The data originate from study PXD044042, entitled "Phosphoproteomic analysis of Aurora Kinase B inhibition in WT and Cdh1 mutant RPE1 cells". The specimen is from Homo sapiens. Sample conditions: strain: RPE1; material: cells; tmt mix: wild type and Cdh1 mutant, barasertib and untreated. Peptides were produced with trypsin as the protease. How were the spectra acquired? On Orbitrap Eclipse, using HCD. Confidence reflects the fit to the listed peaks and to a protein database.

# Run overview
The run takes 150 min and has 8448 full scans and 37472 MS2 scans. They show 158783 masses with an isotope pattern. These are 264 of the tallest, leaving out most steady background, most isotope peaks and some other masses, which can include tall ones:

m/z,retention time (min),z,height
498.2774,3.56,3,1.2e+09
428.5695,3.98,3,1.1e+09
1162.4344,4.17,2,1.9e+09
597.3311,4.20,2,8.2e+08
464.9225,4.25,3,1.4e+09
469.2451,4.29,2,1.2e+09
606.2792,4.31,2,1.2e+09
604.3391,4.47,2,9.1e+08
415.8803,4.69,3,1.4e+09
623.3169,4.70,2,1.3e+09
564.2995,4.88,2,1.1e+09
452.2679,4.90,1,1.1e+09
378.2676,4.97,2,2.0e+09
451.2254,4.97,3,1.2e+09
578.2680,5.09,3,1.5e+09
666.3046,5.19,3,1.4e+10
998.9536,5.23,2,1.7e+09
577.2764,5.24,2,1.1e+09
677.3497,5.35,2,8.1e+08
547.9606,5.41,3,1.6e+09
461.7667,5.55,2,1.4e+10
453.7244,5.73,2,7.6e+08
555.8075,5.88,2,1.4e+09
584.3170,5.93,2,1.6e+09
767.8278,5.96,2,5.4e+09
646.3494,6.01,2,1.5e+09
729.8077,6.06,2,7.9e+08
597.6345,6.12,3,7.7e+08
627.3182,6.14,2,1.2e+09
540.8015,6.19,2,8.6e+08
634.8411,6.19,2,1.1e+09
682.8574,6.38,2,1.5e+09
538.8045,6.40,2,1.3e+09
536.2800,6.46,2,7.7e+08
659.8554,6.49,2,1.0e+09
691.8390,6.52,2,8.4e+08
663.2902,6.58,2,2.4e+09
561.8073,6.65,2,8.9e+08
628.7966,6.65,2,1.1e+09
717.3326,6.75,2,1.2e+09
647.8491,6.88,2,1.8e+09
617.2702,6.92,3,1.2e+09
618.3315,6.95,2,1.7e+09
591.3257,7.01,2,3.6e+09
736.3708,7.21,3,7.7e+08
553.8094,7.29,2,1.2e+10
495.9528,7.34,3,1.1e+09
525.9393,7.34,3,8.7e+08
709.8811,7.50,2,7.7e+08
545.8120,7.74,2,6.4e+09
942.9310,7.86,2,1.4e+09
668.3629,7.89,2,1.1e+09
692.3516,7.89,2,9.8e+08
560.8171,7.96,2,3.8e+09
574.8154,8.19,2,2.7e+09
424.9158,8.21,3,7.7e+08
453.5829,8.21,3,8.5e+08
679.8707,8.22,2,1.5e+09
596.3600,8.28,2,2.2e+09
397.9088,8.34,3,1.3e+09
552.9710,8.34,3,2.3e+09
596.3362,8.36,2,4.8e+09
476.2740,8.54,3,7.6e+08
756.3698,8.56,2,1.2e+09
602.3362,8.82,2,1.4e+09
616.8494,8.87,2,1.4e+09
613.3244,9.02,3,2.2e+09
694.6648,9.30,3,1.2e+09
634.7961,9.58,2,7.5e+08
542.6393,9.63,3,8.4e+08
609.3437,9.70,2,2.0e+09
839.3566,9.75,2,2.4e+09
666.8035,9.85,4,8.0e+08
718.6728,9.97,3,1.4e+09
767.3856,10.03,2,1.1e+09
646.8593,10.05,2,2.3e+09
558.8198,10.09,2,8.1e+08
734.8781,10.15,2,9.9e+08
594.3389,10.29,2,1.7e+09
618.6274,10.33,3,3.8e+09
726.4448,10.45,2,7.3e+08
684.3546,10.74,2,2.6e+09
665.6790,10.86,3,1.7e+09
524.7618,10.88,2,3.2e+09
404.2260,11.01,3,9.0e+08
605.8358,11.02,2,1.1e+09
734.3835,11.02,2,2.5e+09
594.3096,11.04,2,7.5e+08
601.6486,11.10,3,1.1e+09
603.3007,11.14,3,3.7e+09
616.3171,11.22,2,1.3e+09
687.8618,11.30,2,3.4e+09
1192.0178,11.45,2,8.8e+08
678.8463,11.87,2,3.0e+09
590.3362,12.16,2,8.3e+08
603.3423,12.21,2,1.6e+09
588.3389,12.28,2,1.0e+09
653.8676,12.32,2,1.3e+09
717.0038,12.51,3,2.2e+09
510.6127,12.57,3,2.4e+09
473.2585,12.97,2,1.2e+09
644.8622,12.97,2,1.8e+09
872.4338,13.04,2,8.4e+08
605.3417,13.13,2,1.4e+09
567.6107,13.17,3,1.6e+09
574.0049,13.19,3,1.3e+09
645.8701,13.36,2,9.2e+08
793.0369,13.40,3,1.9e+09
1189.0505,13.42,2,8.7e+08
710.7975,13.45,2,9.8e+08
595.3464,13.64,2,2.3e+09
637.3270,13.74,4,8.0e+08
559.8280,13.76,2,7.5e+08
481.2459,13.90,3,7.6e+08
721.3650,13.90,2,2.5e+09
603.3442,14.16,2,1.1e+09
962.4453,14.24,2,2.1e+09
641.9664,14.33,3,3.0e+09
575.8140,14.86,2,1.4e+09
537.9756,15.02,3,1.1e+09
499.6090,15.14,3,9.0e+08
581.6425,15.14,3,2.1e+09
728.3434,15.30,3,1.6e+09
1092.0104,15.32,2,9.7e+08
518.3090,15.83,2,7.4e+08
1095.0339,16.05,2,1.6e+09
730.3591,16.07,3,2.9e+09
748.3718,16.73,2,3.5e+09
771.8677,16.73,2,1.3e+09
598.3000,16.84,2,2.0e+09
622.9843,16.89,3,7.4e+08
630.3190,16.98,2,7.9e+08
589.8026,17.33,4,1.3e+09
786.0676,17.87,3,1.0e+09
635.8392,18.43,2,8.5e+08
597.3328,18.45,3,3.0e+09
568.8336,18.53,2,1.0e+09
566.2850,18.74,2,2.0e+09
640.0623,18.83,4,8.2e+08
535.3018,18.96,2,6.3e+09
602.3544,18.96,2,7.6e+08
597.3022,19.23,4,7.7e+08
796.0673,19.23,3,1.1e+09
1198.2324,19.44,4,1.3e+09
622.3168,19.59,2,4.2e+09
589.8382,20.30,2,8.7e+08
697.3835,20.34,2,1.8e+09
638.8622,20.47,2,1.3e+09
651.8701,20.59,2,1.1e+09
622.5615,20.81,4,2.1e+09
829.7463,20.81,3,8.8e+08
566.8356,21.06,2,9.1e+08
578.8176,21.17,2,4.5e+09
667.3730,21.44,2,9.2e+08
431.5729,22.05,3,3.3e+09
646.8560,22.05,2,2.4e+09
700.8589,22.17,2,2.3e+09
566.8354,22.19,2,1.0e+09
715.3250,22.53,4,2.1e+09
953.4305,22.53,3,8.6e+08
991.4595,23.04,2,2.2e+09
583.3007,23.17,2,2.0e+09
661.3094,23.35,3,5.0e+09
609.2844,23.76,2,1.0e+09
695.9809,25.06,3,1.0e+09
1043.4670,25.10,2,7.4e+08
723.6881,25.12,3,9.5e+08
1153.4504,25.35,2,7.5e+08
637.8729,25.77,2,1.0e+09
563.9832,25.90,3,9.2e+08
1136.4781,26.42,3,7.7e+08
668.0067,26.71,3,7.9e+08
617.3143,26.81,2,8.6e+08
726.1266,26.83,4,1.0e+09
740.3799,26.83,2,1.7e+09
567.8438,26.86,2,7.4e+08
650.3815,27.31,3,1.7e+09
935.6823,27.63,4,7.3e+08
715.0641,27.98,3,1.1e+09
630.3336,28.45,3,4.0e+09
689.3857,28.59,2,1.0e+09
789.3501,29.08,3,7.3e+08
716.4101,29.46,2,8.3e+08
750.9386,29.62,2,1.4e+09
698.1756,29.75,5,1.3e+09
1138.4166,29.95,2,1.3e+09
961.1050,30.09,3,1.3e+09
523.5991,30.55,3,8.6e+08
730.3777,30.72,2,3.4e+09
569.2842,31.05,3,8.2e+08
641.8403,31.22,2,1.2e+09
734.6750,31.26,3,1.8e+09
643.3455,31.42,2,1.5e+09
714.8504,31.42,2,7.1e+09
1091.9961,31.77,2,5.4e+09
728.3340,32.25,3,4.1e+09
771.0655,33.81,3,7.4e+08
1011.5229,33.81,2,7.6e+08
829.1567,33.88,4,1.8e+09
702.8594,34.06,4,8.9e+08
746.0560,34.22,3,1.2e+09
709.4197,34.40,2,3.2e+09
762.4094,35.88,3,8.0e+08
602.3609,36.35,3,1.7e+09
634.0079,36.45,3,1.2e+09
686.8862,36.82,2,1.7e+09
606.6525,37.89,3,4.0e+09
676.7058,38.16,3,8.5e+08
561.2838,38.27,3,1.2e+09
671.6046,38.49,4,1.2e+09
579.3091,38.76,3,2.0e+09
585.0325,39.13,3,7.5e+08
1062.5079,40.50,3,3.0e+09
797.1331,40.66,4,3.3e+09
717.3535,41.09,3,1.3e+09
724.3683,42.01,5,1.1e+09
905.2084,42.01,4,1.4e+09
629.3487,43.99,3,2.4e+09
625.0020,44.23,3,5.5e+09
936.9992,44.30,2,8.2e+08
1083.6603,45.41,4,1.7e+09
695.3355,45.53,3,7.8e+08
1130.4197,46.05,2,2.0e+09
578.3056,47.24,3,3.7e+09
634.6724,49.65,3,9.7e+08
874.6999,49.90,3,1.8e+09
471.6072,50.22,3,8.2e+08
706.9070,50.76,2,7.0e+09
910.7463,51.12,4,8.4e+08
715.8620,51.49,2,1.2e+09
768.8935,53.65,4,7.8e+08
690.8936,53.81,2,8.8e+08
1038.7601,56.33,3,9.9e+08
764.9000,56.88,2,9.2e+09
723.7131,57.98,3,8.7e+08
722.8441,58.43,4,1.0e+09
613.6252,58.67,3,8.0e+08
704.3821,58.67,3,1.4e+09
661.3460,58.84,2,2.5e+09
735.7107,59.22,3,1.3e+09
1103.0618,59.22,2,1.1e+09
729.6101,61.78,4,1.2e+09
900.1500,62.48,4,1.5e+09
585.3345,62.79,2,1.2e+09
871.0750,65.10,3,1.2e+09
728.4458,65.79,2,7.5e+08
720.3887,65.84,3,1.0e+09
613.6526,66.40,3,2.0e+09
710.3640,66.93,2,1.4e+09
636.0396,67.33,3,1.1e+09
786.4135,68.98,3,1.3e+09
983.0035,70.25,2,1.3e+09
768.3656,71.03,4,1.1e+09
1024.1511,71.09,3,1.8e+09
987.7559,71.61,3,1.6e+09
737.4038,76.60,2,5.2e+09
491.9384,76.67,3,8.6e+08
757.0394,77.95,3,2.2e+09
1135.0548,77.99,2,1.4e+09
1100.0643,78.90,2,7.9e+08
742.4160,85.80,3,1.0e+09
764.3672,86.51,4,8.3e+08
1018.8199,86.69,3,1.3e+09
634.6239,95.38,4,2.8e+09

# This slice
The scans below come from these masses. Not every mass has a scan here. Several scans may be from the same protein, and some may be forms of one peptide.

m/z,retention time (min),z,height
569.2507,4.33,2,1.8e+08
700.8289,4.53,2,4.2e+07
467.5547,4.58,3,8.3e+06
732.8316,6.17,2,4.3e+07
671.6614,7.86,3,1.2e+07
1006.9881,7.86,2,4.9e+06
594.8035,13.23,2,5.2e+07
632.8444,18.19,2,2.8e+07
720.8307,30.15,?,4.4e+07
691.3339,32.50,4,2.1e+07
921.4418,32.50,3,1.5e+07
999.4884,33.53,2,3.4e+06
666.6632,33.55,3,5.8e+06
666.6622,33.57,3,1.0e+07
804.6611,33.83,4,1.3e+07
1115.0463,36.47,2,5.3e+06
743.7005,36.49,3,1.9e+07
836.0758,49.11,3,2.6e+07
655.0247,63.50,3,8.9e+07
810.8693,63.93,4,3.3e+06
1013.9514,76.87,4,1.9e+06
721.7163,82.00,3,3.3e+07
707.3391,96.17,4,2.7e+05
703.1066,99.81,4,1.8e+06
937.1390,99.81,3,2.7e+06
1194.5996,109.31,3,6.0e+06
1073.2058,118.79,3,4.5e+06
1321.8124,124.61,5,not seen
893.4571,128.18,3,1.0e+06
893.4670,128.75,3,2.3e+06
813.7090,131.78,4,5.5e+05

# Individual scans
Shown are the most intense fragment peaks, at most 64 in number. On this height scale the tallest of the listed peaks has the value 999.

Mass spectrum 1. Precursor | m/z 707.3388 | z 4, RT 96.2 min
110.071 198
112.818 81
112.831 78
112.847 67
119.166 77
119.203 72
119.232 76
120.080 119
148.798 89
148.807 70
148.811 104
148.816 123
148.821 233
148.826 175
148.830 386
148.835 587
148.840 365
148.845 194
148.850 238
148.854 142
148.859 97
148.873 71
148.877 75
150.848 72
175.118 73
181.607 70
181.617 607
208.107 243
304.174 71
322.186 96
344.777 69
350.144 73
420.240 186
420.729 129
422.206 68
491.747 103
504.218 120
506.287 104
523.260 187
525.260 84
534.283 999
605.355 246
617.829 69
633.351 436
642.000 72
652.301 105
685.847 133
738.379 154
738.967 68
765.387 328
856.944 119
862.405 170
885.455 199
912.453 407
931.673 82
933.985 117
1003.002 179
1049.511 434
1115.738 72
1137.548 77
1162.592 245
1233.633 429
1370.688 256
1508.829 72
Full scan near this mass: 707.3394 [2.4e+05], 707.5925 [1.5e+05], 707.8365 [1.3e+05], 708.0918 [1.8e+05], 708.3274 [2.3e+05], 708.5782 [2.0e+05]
Peak annotations: 175.12 is y1, 322.19 is y2, 523.26 is y5, 652.30 is y6, 765.39 is y7, 912.45 is y8, 1049.51 is y9, 525.26 is y9++, 1162.59 is y10, 1233.63 is y11, 1370.69 is y12, 685.85 is y12++, 856.94 is y16++, 885.46 is y17++, 933.99 is y18++, 420.24 is b1, 534.28 is b2, 633.35 is b3, 304.17 is y2-H2O, 862.41 is b5-H3PO4, 506.29 is a2, 605.36 is a3, 110.07 is immonium H, 120.08 is immonium F
Ranked matches:
- [+304.2071]-DNVC[+57.0215]S[+79.9663]PGGATIHALHFLESGGFR [99%]
Protein: Pyrroline-5-carboxylate reductase 2 (PYCR2, Q96C36)

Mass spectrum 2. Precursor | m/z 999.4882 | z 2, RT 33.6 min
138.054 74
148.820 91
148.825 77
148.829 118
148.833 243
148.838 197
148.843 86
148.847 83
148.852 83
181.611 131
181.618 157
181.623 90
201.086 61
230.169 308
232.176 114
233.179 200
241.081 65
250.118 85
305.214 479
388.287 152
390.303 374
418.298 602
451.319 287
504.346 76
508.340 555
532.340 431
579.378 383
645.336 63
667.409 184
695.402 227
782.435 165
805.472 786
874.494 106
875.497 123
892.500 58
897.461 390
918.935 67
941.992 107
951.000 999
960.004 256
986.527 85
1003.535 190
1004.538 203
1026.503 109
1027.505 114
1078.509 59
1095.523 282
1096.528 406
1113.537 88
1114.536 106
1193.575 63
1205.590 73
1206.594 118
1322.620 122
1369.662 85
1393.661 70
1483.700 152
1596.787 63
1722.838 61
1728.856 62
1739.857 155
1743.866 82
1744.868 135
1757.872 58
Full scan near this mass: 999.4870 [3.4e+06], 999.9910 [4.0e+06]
Peak annotations: 451.32 is y1, 508.34 is y2, 579.38 is y3, 805.47 is y5, 418.30 is b1, 532.34 is b2, 695.40 is b3, 782.44 is b4, 897.46 is b5, 1026.50 is b6, 874.49 is y6-H3PO4, 1003.54 is y7-H3PO4, 1205.59 is y9-H3PO4, 1095.52 is b7-H3PO4, 390.30 is a1, 504.35 is a2, 667.41 is a3, 201.09 is internal EA, 305.21 is whole tag, 1004.54 is y7-H3PO4 13C, 1027.51 is b6 13C
Ranked matches:
- [+304.2071]-LNYSDES[+79.9663]PEAGK[+304.2071] [99%]
Protein: Sentrin-specific protease 6 (SENP6, Q9GZR1)

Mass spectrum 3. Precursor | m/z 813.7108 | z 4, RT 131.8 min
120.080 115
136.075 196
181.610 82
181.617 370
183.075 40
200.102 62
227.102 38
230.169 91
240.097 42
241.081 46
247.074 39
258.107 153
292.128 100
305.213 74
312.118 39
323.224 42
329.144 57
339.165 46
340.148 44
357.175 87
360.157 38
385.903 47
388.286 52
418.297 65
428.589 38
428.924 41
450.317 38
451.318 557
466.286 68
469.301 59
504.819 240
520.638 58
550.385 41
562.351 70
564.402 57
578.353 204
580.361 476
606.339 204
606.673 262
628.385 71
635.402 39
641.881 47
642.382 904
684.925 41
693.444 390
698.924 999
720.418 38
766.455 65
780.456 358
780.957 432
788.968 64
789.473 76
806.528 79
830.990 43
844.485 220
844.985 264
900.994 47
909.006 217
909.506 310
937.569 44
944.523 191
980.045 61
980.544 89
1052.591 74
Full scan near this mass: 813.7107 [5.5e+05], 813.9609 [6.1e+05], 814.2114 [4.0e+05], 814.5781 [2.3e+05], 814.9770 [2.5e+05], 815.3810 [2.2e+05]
Peak annotations: 451.32 is y1, 580.36 is y2, 693.44 is y3, 806.53 is y4, 937.57 is y5, 1052.59 is y6, 469.30 is b3++, 504.82 is b4++, 578.35 is b5++, 642.38 is b6++, 698.92 is b7++, 780.46 is b8++, 844.49 is b9++, 909.01 is b10++, 944.52 is b11++, 980.05 is b12++, 562.35 is y2-H2O, 200.10 is internal AQ, 240.10 is internal QE-H2O, 247.07 is internal DM, 258.11 is internal QE, 292.13 is internal YQ, 329.14 is internal QEA, 357.18 is internal QLD, 360.16 is internal LDM, 120.08 is immonium F, 136.08 is immonium Y, 305.21 is whole tag, 780.96 is b8++ 13C, 844.99 is b9++ 13C, 909.51 is b10++ 13C, 980.54 is b12++ 13C
Ranked matches:
- [+304.2071]-K[+304.2071]AEAFQLYQEAAQLDMLLEK[+304.2071] [99%]
Protein: Flotillin-1 (FLOT1, O75955)

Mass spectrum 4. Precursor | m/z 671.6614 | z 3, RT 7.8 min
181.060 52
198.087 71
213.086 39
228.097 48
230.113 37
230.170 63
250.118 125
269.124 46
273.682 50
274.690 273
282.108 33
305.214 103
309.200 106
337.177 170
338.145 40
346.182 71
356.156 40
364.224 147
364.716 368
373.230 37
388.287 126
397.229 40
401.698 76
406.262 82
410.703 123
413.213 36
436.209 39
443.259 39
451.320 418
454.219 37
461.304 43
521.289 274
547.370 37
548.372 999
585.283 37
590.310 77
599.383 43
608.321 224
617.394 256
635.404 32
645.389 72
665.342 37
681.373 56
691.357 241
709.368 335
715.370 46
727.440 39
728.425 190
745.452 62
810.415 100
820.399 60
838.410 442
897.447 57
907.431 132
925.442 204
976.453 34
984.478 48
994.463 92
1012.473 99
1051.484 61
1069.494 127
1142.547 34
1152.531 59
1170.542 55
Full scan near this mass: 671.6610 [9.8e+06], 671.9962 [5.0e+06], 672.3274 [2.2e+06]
Peak annotations: 451.32 is y1, 548.37 is y2, 274.69 is y2++, 715.37 is y3, 406.26 is b1, 521.29 is b2, 608.32 is b3, 709.37 is b4, 838.41 is b5, 925.44 is b6, 1012.47 is b7, 1069.49 is b8, 1170.54 is b9, 617.39 is y3-H3PO4, 309.20 is y3-H3PO4++, 745.45 is y4-H3PO4, 373.23 is y4-H3PO4++, 413.21 is y4-H2O++, 984.48 is y6-NH3, 590.31 is b3-H2O, 691.36 is b4-H2O, 820.40 is b5-H2O, 907.43 is b6-H2O, 994.46 is b7-H2O, 1051.48 is b8-H2O, 1152.53 is b9-H2O, 681.37 is a4, 810.42 is a5, 897.45 is a6, 1142.55 is a9, 230.11 is internal TQ, 305.21 is whole tag
Ranked matches:
- [+304.2071]-TDSTESSGTQS[+79.9663]PK[+304.2071] [99%]
Protein: Adenomatous polyposis coli protein (APC, P25054)

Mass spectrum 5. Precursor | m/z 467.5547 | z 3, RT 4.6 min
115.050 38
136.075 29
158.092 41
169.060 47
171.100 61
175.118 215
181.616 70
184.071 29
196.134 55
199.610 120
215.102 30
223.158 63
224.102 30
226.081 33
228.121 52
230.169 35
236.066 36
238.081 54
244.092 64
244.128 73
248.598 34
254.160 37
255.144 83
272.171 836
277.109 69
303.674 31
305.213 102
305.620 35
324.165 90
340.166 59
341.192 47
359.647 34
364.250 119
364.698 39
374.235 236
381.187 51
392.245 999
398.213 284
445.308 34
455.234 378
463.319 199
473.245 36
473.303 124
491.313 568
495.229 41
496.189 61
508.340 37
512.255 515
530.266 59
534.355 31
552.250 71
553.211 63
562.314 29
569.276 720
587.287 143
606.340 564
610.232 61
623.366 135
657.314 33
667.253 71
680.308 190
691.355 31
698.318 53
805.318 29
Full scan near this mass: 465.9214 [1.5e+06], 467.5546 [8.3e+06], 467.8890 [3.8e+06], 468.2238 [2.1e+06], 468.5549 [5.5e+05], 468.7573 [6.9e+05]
Peak annotations: 175.12 is y1, 272.17 is y2, 496.19 is y4, 248.60 is y4++, 553.21 is y5, 277.11 is y5++, 610.23 is y6, 305.62 is y6++, 667.25 is y7, 392.25 is b1, 491.31 is b2, 606.34 is b3, 158.09 is y1-NH3, 254.16 is y2-H2O, 255.14 is y2-NH3, 341.19 is y3-H3PO4, 171.10 is y3-H3PO4++, 398.21 is y4-H3PO4, 199.61 is y4-H3PO4++, 455.23 is y5-H3PO4, 228.12 is y5-H3PO4++, 512.26 is y6-H3PO4, 569.28 is y7-H3PO4, 473.30 is b2-H2O, 364.25 is a1, 463.32 is a2, 115.05 is internal GG, 215.10 is internal VD, 244.09 is internal DQ, 305.21 is whole tag
Ranked matches:
- [+304.2071]-SVDQGGGGS[+79.9663]PR [99%]
Protein: Ubiquitin carboxyl-terminal hydrolase 24 (USP24, Q9UPU5)

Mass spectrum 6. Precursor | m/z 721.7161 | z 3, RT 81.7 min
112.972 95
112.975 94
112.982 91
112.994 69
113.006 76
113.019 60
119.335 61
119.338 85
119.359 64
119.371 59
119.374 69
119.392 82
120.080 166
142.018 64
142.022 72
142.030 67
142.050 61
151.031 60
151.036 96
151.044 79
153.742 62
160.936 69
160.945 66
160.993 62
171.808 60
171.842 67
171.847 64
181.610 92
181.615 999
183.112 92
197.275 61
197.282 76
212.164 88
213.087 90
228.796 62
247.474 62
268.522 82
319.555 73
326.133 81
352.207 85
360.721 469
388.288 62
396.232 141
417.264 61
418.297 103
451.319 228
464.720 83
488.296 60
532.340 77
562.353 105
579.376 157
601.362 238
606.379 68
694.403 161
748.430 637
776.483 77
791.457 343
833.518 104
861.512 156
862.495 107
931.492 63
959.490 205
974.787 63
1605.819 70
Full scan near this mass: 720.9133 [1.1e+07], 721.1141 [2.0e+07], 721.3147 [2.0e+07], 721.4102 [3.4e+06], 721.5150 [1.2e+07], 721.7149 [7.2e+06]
Peak annotations: 451.32 is y1, 579.38 is y2, 694.40 is y3, 791.46 is y4, 396.23 is y4++, 862.50 is y5, 418.30 is b1, 532.34 is b2, 959.49 is b5, 562.35 is y2-NH3, 601.36 is b3-H3PO4, 748.43 is b4-H3PO4, 861.51 is b5-H3PO4, 931.49 is a5, 120.08 is immonium F
Ranked matches:
- [+304.2071]-LNS[+79.9663]FIQVDAPDQK[+304.2071] [99%]
Protein: Adenomatous polyposis coli protein (APC, P25054)

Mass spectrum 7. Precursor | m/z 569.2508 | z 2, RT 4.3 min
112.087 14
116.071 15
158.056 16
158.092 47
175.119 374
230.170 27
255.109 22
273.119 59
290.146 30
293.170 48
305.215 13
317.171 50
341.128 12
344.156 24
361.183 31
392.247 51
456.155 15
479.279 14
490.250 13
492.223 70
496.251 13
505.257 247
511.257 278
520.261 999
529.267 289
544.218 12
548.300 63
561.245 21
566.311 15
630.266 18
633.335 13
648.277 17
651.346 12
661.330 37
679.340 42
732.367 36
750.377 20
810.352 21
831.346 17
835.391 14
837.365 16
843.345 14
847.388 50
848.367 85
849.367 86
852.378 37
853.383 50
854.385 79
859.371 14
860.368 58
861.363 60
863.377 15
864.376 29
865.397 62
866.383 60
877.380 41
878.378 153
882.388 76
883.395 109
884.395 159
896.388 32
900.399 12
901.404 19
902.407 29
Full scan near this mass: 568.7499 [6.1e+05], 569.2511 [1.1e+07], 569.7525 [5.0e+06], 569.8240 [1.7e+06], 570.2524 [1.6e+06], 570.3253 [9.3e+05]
Peak annotations: 175.12 is y1, 290.15 is y2, 361.18 is y3, 492.22 is y4, 392.25 is b1, 479.28 is b2, 158.09 is y1-NH3, 273.12 is y2-NH3, 344.16 is y3-NH3, 561.25 is y5-H3PO4, 648.28 is y6-H3PO4, 548.30 is b3-H3PO4, 679.34 is b4-H3PO4, 750.38 is b5-H3PO4, 865.40 is b6-H3PO4, 520.26 is prec-H3PO4++, 112.09 is immonium R-NH3, 305.22 is whole tag
Ranked matches:
- [+304.2071]-SSS[+79.9663]MADR [98%]
Protein: BAG family molecular chaperone regulator 2 (BAG2, O95816)

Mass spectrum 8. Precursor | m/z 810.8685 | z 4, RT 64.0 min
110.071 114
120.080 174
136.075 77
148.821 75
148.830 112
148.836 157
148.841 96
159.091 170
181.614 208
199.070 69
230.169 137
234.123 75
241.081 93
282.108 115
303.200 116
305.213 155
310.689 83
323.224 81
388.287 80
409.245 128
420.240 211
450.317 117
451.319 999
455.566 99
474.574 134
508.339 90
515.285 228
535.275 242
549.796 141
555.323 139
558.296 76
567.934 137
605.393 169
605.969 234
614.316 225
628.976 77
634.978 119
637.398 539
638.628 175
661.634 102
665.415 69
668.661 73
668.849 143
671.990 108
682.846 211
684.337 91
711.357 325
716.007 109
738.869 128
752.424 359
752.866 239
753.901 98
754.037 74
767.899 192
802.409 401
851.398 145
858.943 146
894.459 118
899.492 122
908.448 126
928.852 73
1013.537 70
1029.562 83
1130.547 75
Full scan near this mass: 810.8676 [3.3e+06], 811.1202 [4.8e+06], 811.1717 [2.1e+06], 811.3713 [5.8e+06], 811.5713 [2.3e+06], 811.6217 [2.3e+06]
Peak annotations: 451.32 is y1, 637.40 is y2, 752.42 is y3, 899.49 is y4, 1013.54 is y5, 420.24 is b1, 409.25 is b4++, 1029.56 is b6, 515.29 is b6++, 310.69 is y2-NH3++, 549.80 is b7-H3PO4++, 614.32 is b8-H3PO4++, 682.85 is b9-H3PO4++, 711.36 is b10-H3PO4++, 767.90 is b11-H3PO4++, 851.40 is b12-H3PO4++, 110.07 is immonium H, 120.08 is immonium F, 159.09 is immonium W, 305.21 is whole tag
Ranked matches:
- [+304.2071]-DIQRPDS[+79.9663]EHGLS[+79.9663]PDSENFDWK[+304.2071] [98%]
Protein: Adenomatous polyposis coli protein (APC, P25054)

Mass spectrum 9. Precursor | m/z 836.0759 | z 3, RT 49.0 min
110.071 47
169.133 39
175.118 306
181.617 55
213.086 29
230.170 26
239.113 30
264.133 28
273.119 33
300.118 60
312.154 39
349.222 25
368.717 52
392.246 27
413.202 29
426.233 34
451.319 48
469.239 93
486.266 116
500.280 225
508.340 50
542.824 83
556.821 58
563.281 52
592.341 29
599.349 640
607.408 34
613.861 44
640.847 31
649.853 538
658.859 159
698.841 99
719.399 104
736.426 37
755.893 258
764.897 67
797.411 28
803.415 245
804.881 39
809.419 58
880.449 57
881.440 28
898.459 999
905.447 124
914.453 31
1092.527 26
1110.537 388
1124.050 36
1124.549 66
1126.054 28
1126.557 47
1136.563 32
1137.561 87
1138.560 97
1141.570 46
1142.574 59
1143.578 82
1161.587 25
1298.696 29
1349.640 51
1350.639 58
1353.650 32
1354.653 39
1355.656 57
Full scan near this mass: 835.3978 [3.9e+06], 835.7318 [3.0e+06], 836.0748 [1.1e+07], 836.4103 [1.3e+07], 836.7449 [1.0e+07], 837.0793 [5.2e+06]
Peak annotations: 175.12 is y1, 486.27 is y4, 599.35 is y5, 898.46 is y8, 1110.54 is y10, 392.25 is b1, 736.43 is b4, 368.72 is b4++, 698.84 is b10++, 804.88 is b12++, 273.12 is y2-NH3, 469.24 is y4-NH3, 880.45 is y8-H2O, 881.44 is y8-NH3, 1092.53 is y10-H2O, 719.40 is b4-NH3, 500.28 is b7-H3PO4++, 556.82 is b8-H3PO4++, 592.34 is b9-H3PO4++, 1298.70 is b10-H3PO4, 649.85 is b10-H3PO4++, 755.89 is b12-H3PO4++, 905.45 is b15-H3PO4++, 803.42 is prec-H3PO4+++, 213.09 is internal DP, 300.12 is internal DPS, 312.15 is internal PVD, 413.20 is internal PSDL
Ranked matches:
- [+304.2071]-SSTRPPS[+79.9663]IADPDPSDLPVDR [99%]
Protein: WW domain binding protein 1-like (WBP1L, Q9NX94)

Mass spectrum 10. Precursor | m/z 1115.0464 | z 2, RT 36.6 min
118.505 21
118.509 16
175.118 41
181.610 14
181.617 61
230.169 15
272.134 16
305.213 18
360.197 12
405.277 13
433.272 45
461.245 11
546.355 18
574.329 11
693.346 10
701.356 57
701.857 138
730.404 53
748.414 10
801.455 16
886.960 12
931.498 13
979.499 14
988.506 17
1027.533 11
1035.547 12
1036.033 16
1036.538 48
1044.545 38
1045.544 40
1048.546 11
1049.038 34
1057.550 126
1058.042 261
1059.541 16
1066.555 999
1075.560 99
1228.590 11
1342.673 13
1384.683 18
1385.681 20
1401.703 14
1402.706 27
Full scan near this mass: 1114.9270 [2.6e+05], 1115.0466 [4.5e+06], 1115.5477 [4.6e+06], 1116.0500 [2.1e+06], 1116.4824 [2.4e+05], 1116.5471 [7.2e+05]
Peak annotations: 175.12 is y1, 360.20 is y3, 461.25 is y4, 574.33 is y5, 801.46 is y7, 1059.54 is y9, 1401.70 is y12, 701.36 is y12++, 433.27 is b1, 546.36 is b2, 272.13 is y2-NH3, 1384.68 is y12-NH3, 730.40 is b4-H3PO4, 405.28 is a1, 305.21 is whole tag, 1385.68 is y12-NH3 13C
Ranked matches:
- [+304.2071]-QIS[+79.9663]DGEREELNLTANR [90%]
Protein: BAG family molecular chaperone regulator 2 (BAG2, O95816)

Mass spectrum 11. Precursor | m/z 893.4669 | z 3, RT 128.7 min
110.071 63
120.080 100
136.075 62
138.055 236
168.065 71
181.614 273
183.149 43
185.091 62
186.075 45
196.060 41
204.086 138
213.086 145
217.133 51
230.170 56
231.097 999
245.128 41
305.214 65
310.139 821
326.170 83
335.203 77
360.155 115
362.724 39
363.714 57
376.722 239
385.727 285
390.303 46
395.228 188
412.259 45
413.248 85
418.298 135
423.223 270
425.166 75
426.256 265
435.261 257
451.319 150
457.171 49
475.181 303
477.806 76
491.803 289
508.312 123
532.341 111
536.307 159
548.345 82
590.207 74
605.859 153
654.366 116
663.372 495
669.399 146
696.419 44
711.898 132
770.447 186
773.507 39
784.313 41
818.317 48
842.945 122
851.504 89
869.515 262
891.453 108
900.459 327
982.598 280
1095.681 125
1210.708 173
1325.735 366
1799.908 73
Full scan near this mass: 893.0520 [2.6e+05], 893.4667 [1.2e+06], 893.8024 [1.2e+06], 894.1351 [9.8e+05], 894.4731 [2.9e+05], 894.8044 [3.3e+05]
Peak annotations: 231.10 is y2, 418.30 is b1, 532.34 is b2, 669.40 is b3, 335.20 is b3++, 770.45 is b4, 385.73 is b4++, 869.52 is b5, 435.26 is b5++, 982.60 is b6, 491.80 is b6++, 1095.68 is b7, 548.35 is b7++, 1210.71 is b8, 605.86 is b8++, 1325.74 is b9, 663.37 is b9++, 711.90 is b10++, 842.95 is b12++, 1799.91 is b13, 900.46 is b13++, 213.09 is y2-H2O, 326.17 is y3-H2O, 376.72 is b4-H2O++, 851.50 is b5-H2O, 426.26 is b5-H2O++, 654.37 is b9-H2O++, 891.45 is b13-H2O++, 390.30 is a1, 217.13 is internal PF-CO, 245.13 is internal PF, 310.14 is internal DPP, 360.16 is internal DPF, 423.22 is internal PPDL, 425.17 is internal DDPP, 475.18 is internal DDPF, 536.31 is internal PPDLL, 110.07 is immonium H, 120.08 is immonium F, 305.21 is whole tag
Ranked matches:
- [+304.2071]-INHTVILDDPFDDPPDLLIPD [99%]
Protein: Peptidyl-prolyl cis-trans isomerase-like 4 (PPIL4, Q8WUA2)

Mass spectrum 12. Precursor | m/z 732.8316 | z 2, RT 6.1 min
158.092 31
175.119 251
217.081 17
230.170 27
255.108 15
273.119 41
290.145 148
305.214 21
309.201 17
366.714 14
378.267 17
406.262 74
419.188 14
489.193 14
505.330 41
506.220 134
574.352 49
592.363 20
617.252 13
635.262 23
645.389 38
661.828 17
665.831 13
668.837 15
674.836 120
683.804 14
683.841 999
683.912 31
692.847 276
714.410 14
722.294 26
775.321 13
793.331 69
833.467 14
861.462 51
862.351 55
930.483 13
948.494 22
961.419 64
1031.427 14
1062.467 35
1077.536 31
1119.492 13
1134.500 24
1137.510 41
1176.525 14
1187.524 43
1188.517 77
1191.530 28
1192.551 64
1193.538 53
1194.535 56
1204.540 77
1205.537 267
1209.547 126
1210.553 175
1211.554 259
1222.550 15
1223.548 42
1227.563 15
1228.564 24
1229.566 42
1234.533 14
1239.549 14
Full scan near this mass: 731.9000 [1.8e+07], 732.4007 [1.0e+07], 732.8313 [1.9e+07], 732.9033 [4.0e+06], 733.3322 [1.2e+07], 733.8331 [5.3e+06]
Peak annotations: 175.12 is y1, 290.15 is y2, 419.19 is y3, 506.22 is y4, 635.26 is y5, 722.29 is y6, 793.33 is y7, 406.26 is b1, 505.33 is b2, 158.09 is y1-NH3, 273.12 is y2-NH3, 489.19 is y4-NH3, 617.25 is y5-H2O, 775.32 is y7-H2O, 862.35 is y8-H3PO4, 961.42 is y9-H3PO4, 574.35 is b3-H3PO4, 645.39 is b4-H3PO4, 861.46 is b6-H3PO4, 948.49 is b7-H3PO4, 1077.54 is b8-H3PO4, 378.27 is a1, 683.84 is prec-H3PO4++, 217.08 is internal SE, 305.21 is whole tag
Ranked matches:
- [+304.2071]-TVS[+79.9663]ASESEDR [98%]
Protein: Cell cycle progression protein 1 (CCPG1, Q9ULG6)

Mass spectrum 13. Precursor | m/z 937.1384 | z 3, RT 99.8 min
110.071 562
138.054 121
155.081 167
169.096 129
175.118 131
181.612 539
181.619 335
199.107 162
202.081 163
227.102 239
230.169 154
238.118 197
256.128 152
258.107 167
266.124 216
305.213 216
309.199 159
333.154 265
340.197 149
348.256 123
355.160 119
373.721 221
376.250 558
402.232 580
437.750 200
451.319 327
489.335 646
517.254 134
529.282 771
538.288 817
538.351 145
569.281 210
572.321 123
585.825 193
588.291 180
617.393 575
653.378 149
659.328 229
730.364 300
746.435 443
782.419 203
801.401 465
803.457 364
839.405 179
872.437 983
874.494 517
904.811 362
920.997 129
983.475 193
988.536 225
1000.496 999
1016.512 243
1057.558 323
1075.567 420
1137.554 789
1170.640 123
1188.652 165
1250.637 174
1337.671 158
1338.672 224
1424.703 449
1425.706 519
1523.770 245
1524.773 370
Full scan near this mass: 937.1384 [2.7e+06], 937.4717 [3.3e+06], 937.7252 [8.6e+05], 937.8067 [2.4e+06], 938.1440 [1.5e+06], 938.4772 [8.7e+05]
Peak annotations: 175.12 is y1, 376.25 is b1, 489.34 is b2, 617.39 is b3, 746.44 is b4, 803.46 is b5, 874.49 is b6, 988.54 is b7, 1075.57 is b8, 1188.65 is b9, 517.25 is y4-H3PO4, 588.29 is y5-H3PO4, 659.33 is y6-H3PO4, 730.36 is y7-H3PO4, 801.40 is y8-H3PO4, 872.44 is y9-H3PO4, 1000.50 is y10-H3PO4, 1137.55 is y11-H3PO4, 569.28 is y11-H3PO4++, 1250.64 is y12-H3PO4, 1337.67 is y13-H3PO4, 1424.70 is y14-H3PO4, 1523.77 is y15-H3PO4, 1057.56 is b8-H2O, 1170.64 is b9-H2O, 348.26 is a1, 202.08 is internal NS, 258.11 is internal QE, 266.12 is internal HQ, 110.07 is immonium H, 305.21 is whole tag, 1338.67 is y13-H3PO4 13C, 1425.71 is y14-H3PO4 13C, 1524.77 is y15-H3PO4 13C
Ranked matches:
- [+304.2071]-AIQEGANSIVSSLHQAAAAAC[+57.0215]LS[+79.9663]R [99%]
Protein: Adenomatous polyposis coli protein (APC, P25054)

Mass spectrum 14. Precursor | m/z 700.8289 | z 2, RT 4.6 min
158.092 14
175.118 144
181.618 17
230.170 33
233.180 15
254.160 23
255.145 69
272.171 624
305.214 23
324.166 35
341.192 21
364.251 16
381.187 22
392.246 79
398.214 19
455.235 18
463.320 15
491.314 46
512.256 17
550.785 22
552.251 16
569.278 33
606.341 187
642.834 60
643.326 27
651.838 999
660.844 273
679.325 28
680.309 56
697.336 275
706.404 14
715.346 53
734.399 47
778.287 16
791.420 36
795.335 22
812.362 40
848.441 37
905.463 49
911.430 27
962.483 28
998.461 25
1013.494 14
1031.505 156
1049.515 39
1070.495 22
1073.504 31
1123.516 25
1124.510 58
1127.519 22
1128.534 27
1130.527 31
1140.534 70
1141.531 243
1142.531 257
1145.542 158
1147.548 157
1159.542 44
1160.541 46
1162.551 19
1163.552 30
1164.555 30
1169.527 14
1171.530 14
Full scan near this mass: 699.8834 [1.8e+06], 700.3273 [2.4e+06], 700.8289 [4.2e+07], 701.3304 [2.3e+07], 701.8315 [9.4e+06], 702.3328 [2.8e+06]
Same neutral mass as scan 5, at another charge and at about the same time. The peaks in common include scan 5's b1, b2, b3, y1 and y2.
Peak annotations: 175.12 is y1, 272.17 is y2, 392.25 is b1, 491.31 is b2, 606.34 is b3, 734.40 is b4, 791.42 is b5, 848.44 is b6, 905.46 is b7, 962.48 is b8, 158.09 is y1-NH3, 254.16 is y2-H2O, 255.15 is y2-NH3, 341.19 is y3-H3PO4, 398.21 is y4-H3PO4, 455.24 is y5-H3PO4, 512.26 is y6-H3PO4, 569.28 is y7-H3PO4, 697.34 is y8-H3PO4, 778.29 is y8-NH3, 812.36 is y9-H3PO4, 911.43 is y10-H3PO4, 1031.51 is b9-H3PO4, 364.25 is a1, 463.32 is a2, 706.40 is a4, 651.84 is prec-H3PO4++, 305.21 is whole tag
Ranked matches:
- [+304.2071]-SVDQGGGGS[+79.9663]PR [99%]
Protein: Ubiquitin carboxyl-terminal hydrolase 24 (USP24, Q9UPU5)

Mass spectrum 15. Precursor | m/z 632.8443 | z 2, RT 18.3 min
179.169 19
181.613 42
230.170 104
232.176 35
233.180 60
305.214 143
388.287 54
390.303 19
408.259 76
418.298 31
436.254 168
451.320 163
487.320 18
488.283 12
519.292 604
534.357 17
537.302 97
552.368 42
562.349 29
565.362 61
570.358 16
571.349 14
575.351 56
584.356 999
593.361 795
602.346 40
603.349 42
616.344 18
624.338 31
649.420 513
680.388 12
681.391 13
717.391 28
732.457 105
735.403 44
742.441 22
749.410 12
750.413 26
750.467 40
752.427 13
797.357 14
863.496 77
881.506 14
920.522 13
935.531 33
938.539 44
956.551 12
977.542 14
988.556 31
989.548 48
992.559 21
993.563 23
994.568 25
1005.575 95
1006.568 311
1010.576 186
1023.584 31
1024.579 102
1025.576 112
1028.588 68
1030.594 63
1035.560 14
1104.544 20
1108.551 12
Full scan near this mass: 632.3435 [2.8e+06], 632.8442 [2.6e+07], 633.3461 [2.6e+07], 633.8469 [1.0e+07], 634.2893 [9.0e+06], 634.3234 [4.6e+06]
Peak annotations: none made
Ranked matches: no peptide assigned

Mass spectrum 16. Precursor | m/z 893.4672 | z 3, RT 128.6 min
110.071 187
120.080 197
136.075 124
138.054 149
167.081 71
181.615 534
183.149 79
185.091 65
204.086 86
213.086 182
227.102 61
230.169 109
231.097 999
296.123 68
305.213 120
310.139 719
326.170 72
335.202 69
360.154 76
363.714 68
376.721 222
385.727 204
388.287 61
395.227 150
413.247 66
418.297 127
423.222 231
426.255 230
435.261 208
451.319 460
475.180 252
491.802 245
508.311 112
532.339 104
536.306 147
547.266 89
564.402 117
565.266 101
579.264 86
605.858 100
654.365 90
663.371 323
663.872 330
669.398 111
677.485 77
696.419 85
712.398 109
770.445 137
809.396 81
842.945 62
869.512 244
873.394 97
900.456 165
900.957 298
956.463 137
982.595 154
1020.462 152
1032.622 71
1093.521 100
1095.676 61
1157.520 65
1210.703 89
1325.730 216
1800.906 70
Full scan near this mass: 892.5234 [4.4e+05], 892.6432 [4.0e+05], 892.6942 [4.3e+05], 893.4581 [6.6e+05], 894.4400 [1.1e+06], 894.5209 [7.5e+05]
The same precursor as scan 11 and at about the same time. Shared peaks include scan 11's b7, b8, b8++, b9, b9++, b12++, b13++ and y2.
Peak annotations: 231.10 is y2, 418.30 is b1, 532.34 is b2, 669.40 is b3, 335.20 is b3++, 770.45 is b4, 385.73 is b4++, 869.51 is b5, 435.26 is b5++, 982.60 is b6, 491.80 is b6++, 1095.68 is b7, 1210.70 is b8, 605.86 is b8++, 1325.73 is b9, 663.37 is b9++, 842.95 is b12++, 900.46 is b13++, 213.09 is y2-H2O, 326.17 is y3-H2O, 376.72 is b4-H2O++, 426.26 is b5-H2O++, 654.37 is b9-H2O++, 310.14 is internal DPP, 360.15 is internal DPF, 423.22 is internal PPDL, 475.18 is internal DDPF, 536.31 is internal PPDLL, 110.07 is immonium H, 120.08 is immonium F, 305.21 is whole tag, 663.87 is b9++ 13C, 900.96 is b13++ 13C
Ranked matches:
- [+304.2071]-INHTVILDDPFDDPPDLLIPD [99%]
Protein: Peptidyl-prolyl cis-trans isomerase-like 4 (PPIL4, Q8WUA2)

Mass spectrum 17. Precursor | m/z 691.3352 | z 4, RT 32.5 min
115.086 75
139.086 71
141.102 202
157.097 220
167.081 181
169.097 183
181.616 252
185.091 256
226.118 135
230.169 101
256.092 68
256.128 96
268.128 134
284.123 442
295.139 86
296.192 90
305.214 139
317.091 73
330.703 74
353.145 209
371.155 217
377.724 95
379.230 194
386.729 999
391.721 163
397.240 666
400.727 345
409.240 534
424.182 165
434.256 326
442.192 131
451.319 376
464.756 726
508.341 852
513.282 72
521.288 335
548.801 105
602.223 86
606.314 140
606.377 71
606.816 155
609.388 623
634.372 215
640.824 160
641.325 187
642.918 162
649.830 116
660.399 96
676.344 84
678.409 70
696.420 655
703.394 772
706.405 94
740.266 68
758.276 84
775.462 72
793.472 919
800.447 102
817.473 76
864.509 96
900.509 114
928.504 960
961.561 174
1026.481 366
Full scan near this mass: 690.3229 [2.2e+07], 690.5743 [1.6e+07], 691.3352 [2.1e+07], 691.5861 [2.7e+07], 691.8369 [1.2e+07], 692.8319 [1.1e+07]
Peak annotations: 451.32 is y1, 508.34 is y2, 609.39 is y3, 696.42 is y4, 793.47 is y5, 397.24 is y5++, 864.51 is y6, 961.56 is y7, 434.26 is b1, 521.29 is b2, 634.37 is b3, 1026.48 is b6, 296.19 is y3-H2O++, 678.41 is y4-H2O, 775.46 is y5-H2O, 703.39 is b4-H3PO4, 800.45 is b5-H3PO4, 928.50 is b6-H3PO4, 606.38 is a3, 141.10 is internal PA-CO, 157.10 is internal SP-CO, 167.08 is internal SP-H2O, 169.10 is internal PA, 185.09 is internal SP, 226.12 is internal PQ, 256.13 is internal SPA, 284.12 is internal PAD, 371.16 is internal PADS, 442.19 is internal PADSA, 602.22 is internal PADSAC[+57.0215], 305.21 is whole tag
Ranked matches:
- [+304.2071]-ESIS[+79.9663]PQPADSAC[+57.0215]SSPAPSTGK[+304.2071] [99%]
Protein: Sentrin-specific protease 6 (SENP6, Q9GZR1)

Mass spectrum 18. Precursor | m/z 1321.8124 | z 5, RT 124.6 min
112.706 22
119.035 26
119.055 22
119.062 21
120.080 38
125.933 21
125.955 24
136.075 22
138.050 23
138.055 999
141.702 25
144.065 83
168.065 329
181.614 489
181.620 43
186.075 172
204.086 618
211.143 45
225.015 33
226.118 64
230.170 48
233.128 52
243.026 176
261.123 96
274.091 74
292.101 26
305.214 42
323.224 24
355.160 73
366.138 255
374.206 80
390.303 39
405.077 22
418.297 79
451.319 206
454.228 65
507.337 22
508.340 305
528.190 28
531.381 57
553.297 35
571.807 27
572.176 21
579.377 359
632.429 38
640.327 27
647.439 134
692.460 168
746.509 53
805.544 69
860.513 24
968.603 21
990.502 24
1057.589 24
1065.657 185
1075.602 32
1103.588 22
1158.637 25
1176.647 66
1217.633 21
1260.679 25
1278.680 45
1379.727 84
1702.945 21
Peak annotations: none made
Ranked matches: unassigned

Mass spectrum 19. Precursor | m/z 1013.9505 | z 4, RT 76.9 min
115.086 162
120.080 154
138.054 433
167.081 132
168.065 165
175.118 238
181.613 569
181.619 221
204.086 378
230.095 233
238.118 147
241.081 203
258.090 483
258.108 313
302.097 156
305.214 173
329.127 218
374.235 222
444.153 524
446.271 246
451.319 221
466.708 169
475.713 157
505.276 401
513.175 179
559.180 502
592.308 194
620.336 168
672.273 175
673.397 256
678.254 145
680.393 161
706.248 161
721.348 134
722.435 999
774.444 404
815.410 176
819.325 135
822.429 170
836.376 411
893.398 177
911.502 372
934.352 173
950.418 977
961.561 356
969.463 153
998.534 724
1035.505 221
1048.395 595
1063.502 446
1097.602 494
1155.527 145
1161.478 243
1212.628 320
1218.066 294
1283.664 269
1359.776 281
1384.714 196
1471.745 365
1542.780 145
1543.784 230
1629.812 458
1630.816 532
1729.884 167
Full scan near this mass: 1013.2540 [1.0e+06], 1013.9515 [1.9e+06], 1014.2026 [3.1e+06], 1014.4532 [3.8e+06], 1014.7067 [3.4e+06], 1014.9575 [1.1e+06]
Peak annotations: 175.12 is y1, 446.27 is y4, 673.40 is y6, 774.44 is y7, 911.50 is y8, 998.53 is y9, 1097.60 is y10, 1212.63 is y11, 1283.66 is y12, 1384.71 is y13, 1471.75 is y14, 1542.78 is y15, 1629.81 is y16, 815.41 is y16++, 819.33 is b4, 934.35 is b5, 1048.40 is b7, 1161.48 is b8, 505.28 is b2-H3PO4, 592.31 is b3-H3PO4, 672.27 is b3-H2O, 721.35 is b4-H3PO4, 836.38 is b5-H3PO4, 893.40 is b6-H3PO4, 950.42 is b7-H3PO4, 1063.50 is b8-H3PO4, 230.10 is internal PC[+57.0215]-CO, 258.09 is internal PC[+57.0215], 258.11 is internal QE, 302.10 is internal EDG, 329.13 is internal PC[+57.0215]A, 444.15 is internal PC[+57.0215]AD, 559.18 is internal PC[+57.0215]ADD, 706.25 is internal PC[+57.0215]ADDF, 120.08 is immonium F, 305.21 is whole tag, 1543.78 is y15 13C, 1630.82 is y16 13C
Ranked matches:
- [+304.2071]-S[+79.9663]MSEDGGLQESNPC[+57.0215]ADDFVSASTADVSHTNLGTIR [98%]
Protein: Late secretory pathway protein AVL9 homolog (AVL9, Q8NBF6)

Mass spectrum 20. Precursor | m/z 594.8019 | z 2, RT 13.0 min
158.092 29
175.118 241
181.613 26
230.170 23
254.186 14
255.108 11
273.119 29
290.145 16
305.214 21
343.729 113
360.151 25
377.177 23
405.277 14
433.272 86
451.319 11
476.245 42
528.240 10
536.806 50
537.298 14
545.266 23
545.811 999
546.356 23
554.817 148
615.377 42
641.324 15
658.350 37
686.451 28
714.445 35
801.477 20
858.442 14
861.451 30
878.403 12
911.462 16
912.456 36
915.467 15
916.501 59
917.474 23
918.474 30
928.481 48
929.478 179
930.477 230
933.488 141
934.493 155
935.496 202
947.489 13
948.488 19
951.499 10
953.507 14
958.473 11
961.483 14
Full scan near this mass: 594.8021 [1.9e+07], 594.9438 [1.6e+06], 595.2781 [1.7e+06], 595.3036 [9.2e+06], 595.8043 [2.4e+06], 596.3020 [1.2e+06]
Peak annotations: 175.12 is y1, 290.15 is y2, 377.18 is y3, 476.25 is y4, 433.27 is b1, 546.36 is b2, 158.09 is y1-NH3, 273.12 is y2-NH3, 360.15 is y3-NH3, 545.27 is y5-H3PO4, 658.35 is y6-H3PO4, 615.38 is b3-H3PO4, 714.45 is b4-H3PO4, 801.48 is b5-H3PO4, 916.50 is b6-H3PO4, 405.28 is a1, 545.81 is prec-H3PO4++, 305.21 is whole tag
Ranked matches:
- [+304.2071]-QLS[+79.9663]VSDR [95%]
Protein: Ubiquitin carboxyl-terminal hydrolase 24 (USP24, Q9UPU5)

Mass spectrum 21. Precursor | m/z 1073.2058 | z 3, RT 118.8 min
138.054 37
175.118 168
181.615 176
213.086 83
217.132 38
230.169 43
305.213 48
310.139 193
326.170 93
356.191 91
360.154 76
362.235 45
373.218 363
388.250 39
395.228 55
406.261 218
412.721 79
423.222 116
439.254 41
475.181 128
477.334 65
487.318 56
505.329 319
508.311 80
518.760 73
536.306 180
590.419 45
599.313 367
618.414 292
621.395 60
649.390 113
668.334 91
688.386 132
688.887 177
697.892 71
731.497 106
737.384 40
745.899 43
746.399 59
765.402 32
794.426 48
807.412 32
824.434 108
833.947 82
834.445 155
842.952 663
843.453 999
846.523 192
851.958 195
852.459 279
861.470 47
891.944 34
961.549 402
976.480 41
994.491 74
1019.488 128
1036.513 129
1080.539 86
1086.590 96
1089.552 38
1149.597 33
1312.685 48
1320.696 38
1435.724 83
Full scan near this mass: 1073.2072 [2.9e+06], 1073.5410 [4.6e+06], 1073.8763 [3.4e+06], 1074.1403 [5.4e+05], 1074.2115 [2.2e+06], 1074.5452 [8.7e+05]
Peak annotations: 175.12 is y1, 373.22 is y3, 599.31 is y5, 891.94 is y15++, 406.26 is b1, 505.33 is b2, 618.41 is b3, 731.50 is b4, 846.52 is b5, 961.55 is b6, 1320.70 is b9, 1435.72 is b10, 356.19 is y3-NH3, 668.33 is y6-H3PO4, 824.43 is y7-H3PO4, 412.72 is y7-H3PO4++, 1036.51 is y9-H3PO4, 518.76 is y9-H3PO4++, 1149.60 is y10-H3PO4, 688.39 is y12-H3PO4++, 745.90 is y13-H3PO4++, 794.43 is y14-H3PO4++, 842.95 is y15-H3PO4++, 487.32 is b2-H2O, 477.33 is a2, 590.42 is a3, 213.09 is internal DP, 310.14 is internal DPP, 326.17 is internal PDL, 360.15 is internal DPF, 423.22 is internal PPDL, 439.25 is internal PDLL, 475.18 is internal DDPF, 536.31 is internal PPDLL, 649.39 is internal PPDLLI, 305.21 is whole tag, 688.89 is y12-H3PO4++ 13C, 746.40 is y13-H3PO4++ 13C, 843.45 is y15-H3PO4++ 13C
Ranked matches:
- [+304.2071]-TVILDDPFDDPPDLLIPDRS[+79.9663]PEPTR [99%]
Protein: Peptidyl-prolyl cis-trans isomerase-like 4 (PPIL4, Q8WUA2)

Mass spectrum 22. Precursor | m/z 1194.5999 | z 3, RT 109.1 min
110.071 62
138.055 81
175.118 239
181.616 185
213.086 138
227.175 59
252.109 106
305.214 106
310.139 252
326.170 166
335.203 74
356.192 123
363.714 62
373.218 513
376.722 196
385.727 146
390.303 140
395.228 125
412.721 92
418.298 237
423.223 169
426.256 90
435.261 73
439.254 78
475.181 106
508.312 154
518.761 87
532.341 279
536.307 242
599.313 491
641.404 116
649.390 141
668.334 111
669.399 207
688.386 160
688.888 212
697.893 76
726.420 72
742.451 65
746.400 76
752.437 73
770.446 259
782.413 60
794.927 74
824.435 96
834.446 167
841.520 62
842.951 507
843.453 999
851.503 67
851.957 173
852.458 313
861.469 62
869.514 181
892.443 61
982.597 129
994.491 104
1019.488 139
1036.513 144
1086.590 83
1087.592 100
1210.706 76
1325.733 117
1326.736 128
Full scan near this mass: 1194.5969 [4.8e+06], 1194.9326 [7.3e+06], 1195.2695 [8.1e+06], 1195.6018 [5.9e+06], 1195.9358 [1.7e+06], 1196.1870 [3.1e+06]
Compared with scan 21, this peptide measures about 364.18 Da heavier. Recurring here: that scan's y1, y3 and y5. Shifted by that mass: scan 21's b1 to 770.45 (b4 here), b2 to 869.51 (b5 here), b3 to 982.60 (b6 here), b5 to 1210.71 (b8 here), b6 to 1325.73 (b9 here).
Peak annotations: 175.12 is y1, 373.22 is y3, 599.31 is y5, 418.30 is b1, 532.34 is b2, 669.40 is b3, 335.20 is b3++, 770.45 is b4, 385.73 is b4++, 869.51 is b5, 435.26 is b5++, 982.60 is b6, 1210.71 is b8, 1325.73 is b9, 842.95 is b12++, 356.19 is y3-NH3, 668.33 is y6-H3PO4, 824.44 is y7-H3PO4, 412.72 is y7-H3PO4++, 1036.51 is y9-H3PO4, 518.76 is y9-H3PO4++, 688.39 is y12-H3PO4++, 752.44 is b4-H2O, 376.72 is b4-H2O++, 851.50 is b5-H2O, 426.26 is b5-H2O++, 390.30 is a1, 641.40 is a3, 742.45 is a4, 841.52 is a5, 213.09 is internal DP, 227.18 is internal IL, 252.11 is internal NH, 310.14 is internal DPP, 326.17 is internal PDL, 423.22 is internal PPDL, 439.25 is internal PDLL, 475.18 is internal DDPF, 536.31 is internal PPDLL, 649.39 is internal PPDLLI, 110.07 is immonium H, 305.21 is whole tag, 688.89 is y12-H3PO4++ 13C, 843.45 is b12++ 13C, 1326.74 is b9 13C
Ranked matches:
- [+304.2071]-INHTVILDDPFDDPPDLLIPDRS[+79.9663]PEPTR [99%]
Protein: Peptidyl-prolyl cis-trans isomerase-like 4 (PPIL4, Q8WUA2)

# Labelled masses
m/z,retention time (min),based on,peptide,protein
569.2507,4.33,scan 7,[+304.2071]-SSS[+79.9663]MADR,BAG2
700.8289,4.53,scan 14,[+304.2071]-SVDQGGGGS[+79.9663]PR,USP24
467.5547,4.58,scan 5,[+304.2071]-SVDQGGGGS[+79.9663]PR,USP24
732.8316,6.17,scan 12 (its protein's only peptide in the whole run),[+304.2071]-TVS[+79.9663]ASESEDR,CCPG1 (rests on one peptide)
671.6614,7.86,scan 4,[+304.2071]-TDSTESSGTQS[+79.9663]PK[+304.2071],APC
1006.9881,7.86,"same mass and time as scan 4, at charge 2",[+304.2071]-TDSTESSGTQS[+79.9663]PK[+304.2071],APC
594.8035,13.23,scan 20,[+304.2071]-QLS[+79.9663]VSDR,USP24
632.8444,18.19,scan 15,unassigned,-
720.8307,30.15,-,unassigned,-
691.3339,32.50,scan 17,[+304.2071]-ESIS[+79.9663]PQPADSAC[+57.0215]SSPAPSTGK[+304.2071],SENP6
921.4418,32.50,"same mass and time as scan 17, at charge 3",[+304.2071]-ESIS[+79.9663]PQPADSAC[+57.0215]SSPAPSTGK[+304.2071],SENP6
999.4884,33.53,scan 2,[+304.2071]-LNYSDES[+79.9663]PEAGK[+304.2071],SENP6
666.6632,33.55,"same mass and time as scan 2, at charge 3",[+304.2071]-LNYSDES[+79.9663]PEAGK[+304.2071],SENP6
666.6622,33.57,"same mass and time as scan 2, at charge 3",[+304.2071]-LNYSDES[+79.9663]PEAGK[+304.2071],SENP6
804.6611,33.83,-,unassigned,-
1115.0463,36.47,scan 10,[+304.2071]-QIS[+79.9663]DGEREELNLTANR,BAG2
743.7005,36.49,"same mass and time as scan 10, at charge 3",[+304.2071]-QIS[+79.9663]DGEREELNLTANR,BAG2
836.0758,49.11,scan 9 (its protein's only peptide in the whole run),[+304.2071]-SSTRPPS[+79.9663]IADPDPSDLPVDR,WBP1L (rests on one peptide)
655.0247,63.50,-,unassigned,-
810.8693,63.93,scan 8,[+304.2071]-DIQRPDS[+79.9663]EHGLS[+79.9663]PDSENFDWK[+304.2071],APC
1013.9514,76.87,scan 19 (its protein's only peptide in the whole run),[+304.2071]-S[+79.9663]MSEDGGLQESNPC[+57.0215]ADDFVSASTADVSHTNLGTIR,AVL9 (rests on one peptide)
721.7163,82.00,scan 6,[+304.2071]-LNS[+79.9663]FIQVDAPDQK[+304.2071],APC
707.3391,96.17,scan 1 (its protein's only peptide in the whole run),[+304.2071]-DNVC[+57.0215]S[+79.9663]PGGATIHALHFLESGGFR,PYCR2 (rests on one peptide)
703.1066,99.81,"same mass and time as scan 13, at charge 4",[+304.2071]-AIQEGANSIVSSLHQAAAAAC[+57.0215]LS[+79.9663]R,APC
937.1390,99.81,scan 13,[+304.2071]-AIQEGANSIVSSLHQAAAAAC[+57.0215]LS[+79.9663]R,APC
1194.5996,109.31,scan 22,[+304.2071]-INHTVILDDPFDDPPDLLIPDRS[+79.9663]PEPTR,PPIL4
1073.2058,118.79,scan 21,[+304.2071]-TVILDDPFDDPPDLLIPDRS[+79.9663]PEPTR,PPIL4
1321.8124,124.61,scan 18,unassigned,-
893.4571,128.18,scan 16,[+304.2071]-INHTVILDDPFDDPPDLLIPD,PPIL4
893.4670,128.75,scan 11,[+304.2071]-INHTVILDDPFDDPPDLLIPD,PPIL4
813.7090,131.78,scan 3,[+304.2071]-K[+304.2071]AEAFQLYQEAAQLDMLLEK[+304.2071],FLOT1

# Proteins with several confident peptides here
- Scans 2 and 17: 2 peptides of Sentrin-specific protease 6 (SENP6, Q9GZR1). These scans cover residues 349-369 and 913-924 of its 1112 residues.
- Scans 4, 6, 8 and 13: 4 peptides of Adenomatous polyposis coli protein (APC, P25054). These scans cover residues 2082-2126, 2722-2734 and 2820-2832 of its 2843 residues.
- Scans 5, 14 and 20: 2 peptides of Ubiquitin carboxyl-terminal hydrolase 24 (USP24, Q9UPU5). These scans cover residues 1297-1303 and 1935-1945 of its 2620 residues.
- Scans 7 and 10: 2 peptides of BAG family molecular chaperone regulator 2 (BAG2, O95816). These scans cover residues 18-24 and 71-86 of its 211 residues.
- Scans 11, 16, 21 and 22: 3 peptides of Peptidyl-prolyl cis-trans isomerase-like 4 (PPIL4, Q8WUA2). These scans cover residues 156-183 of its 492 residues.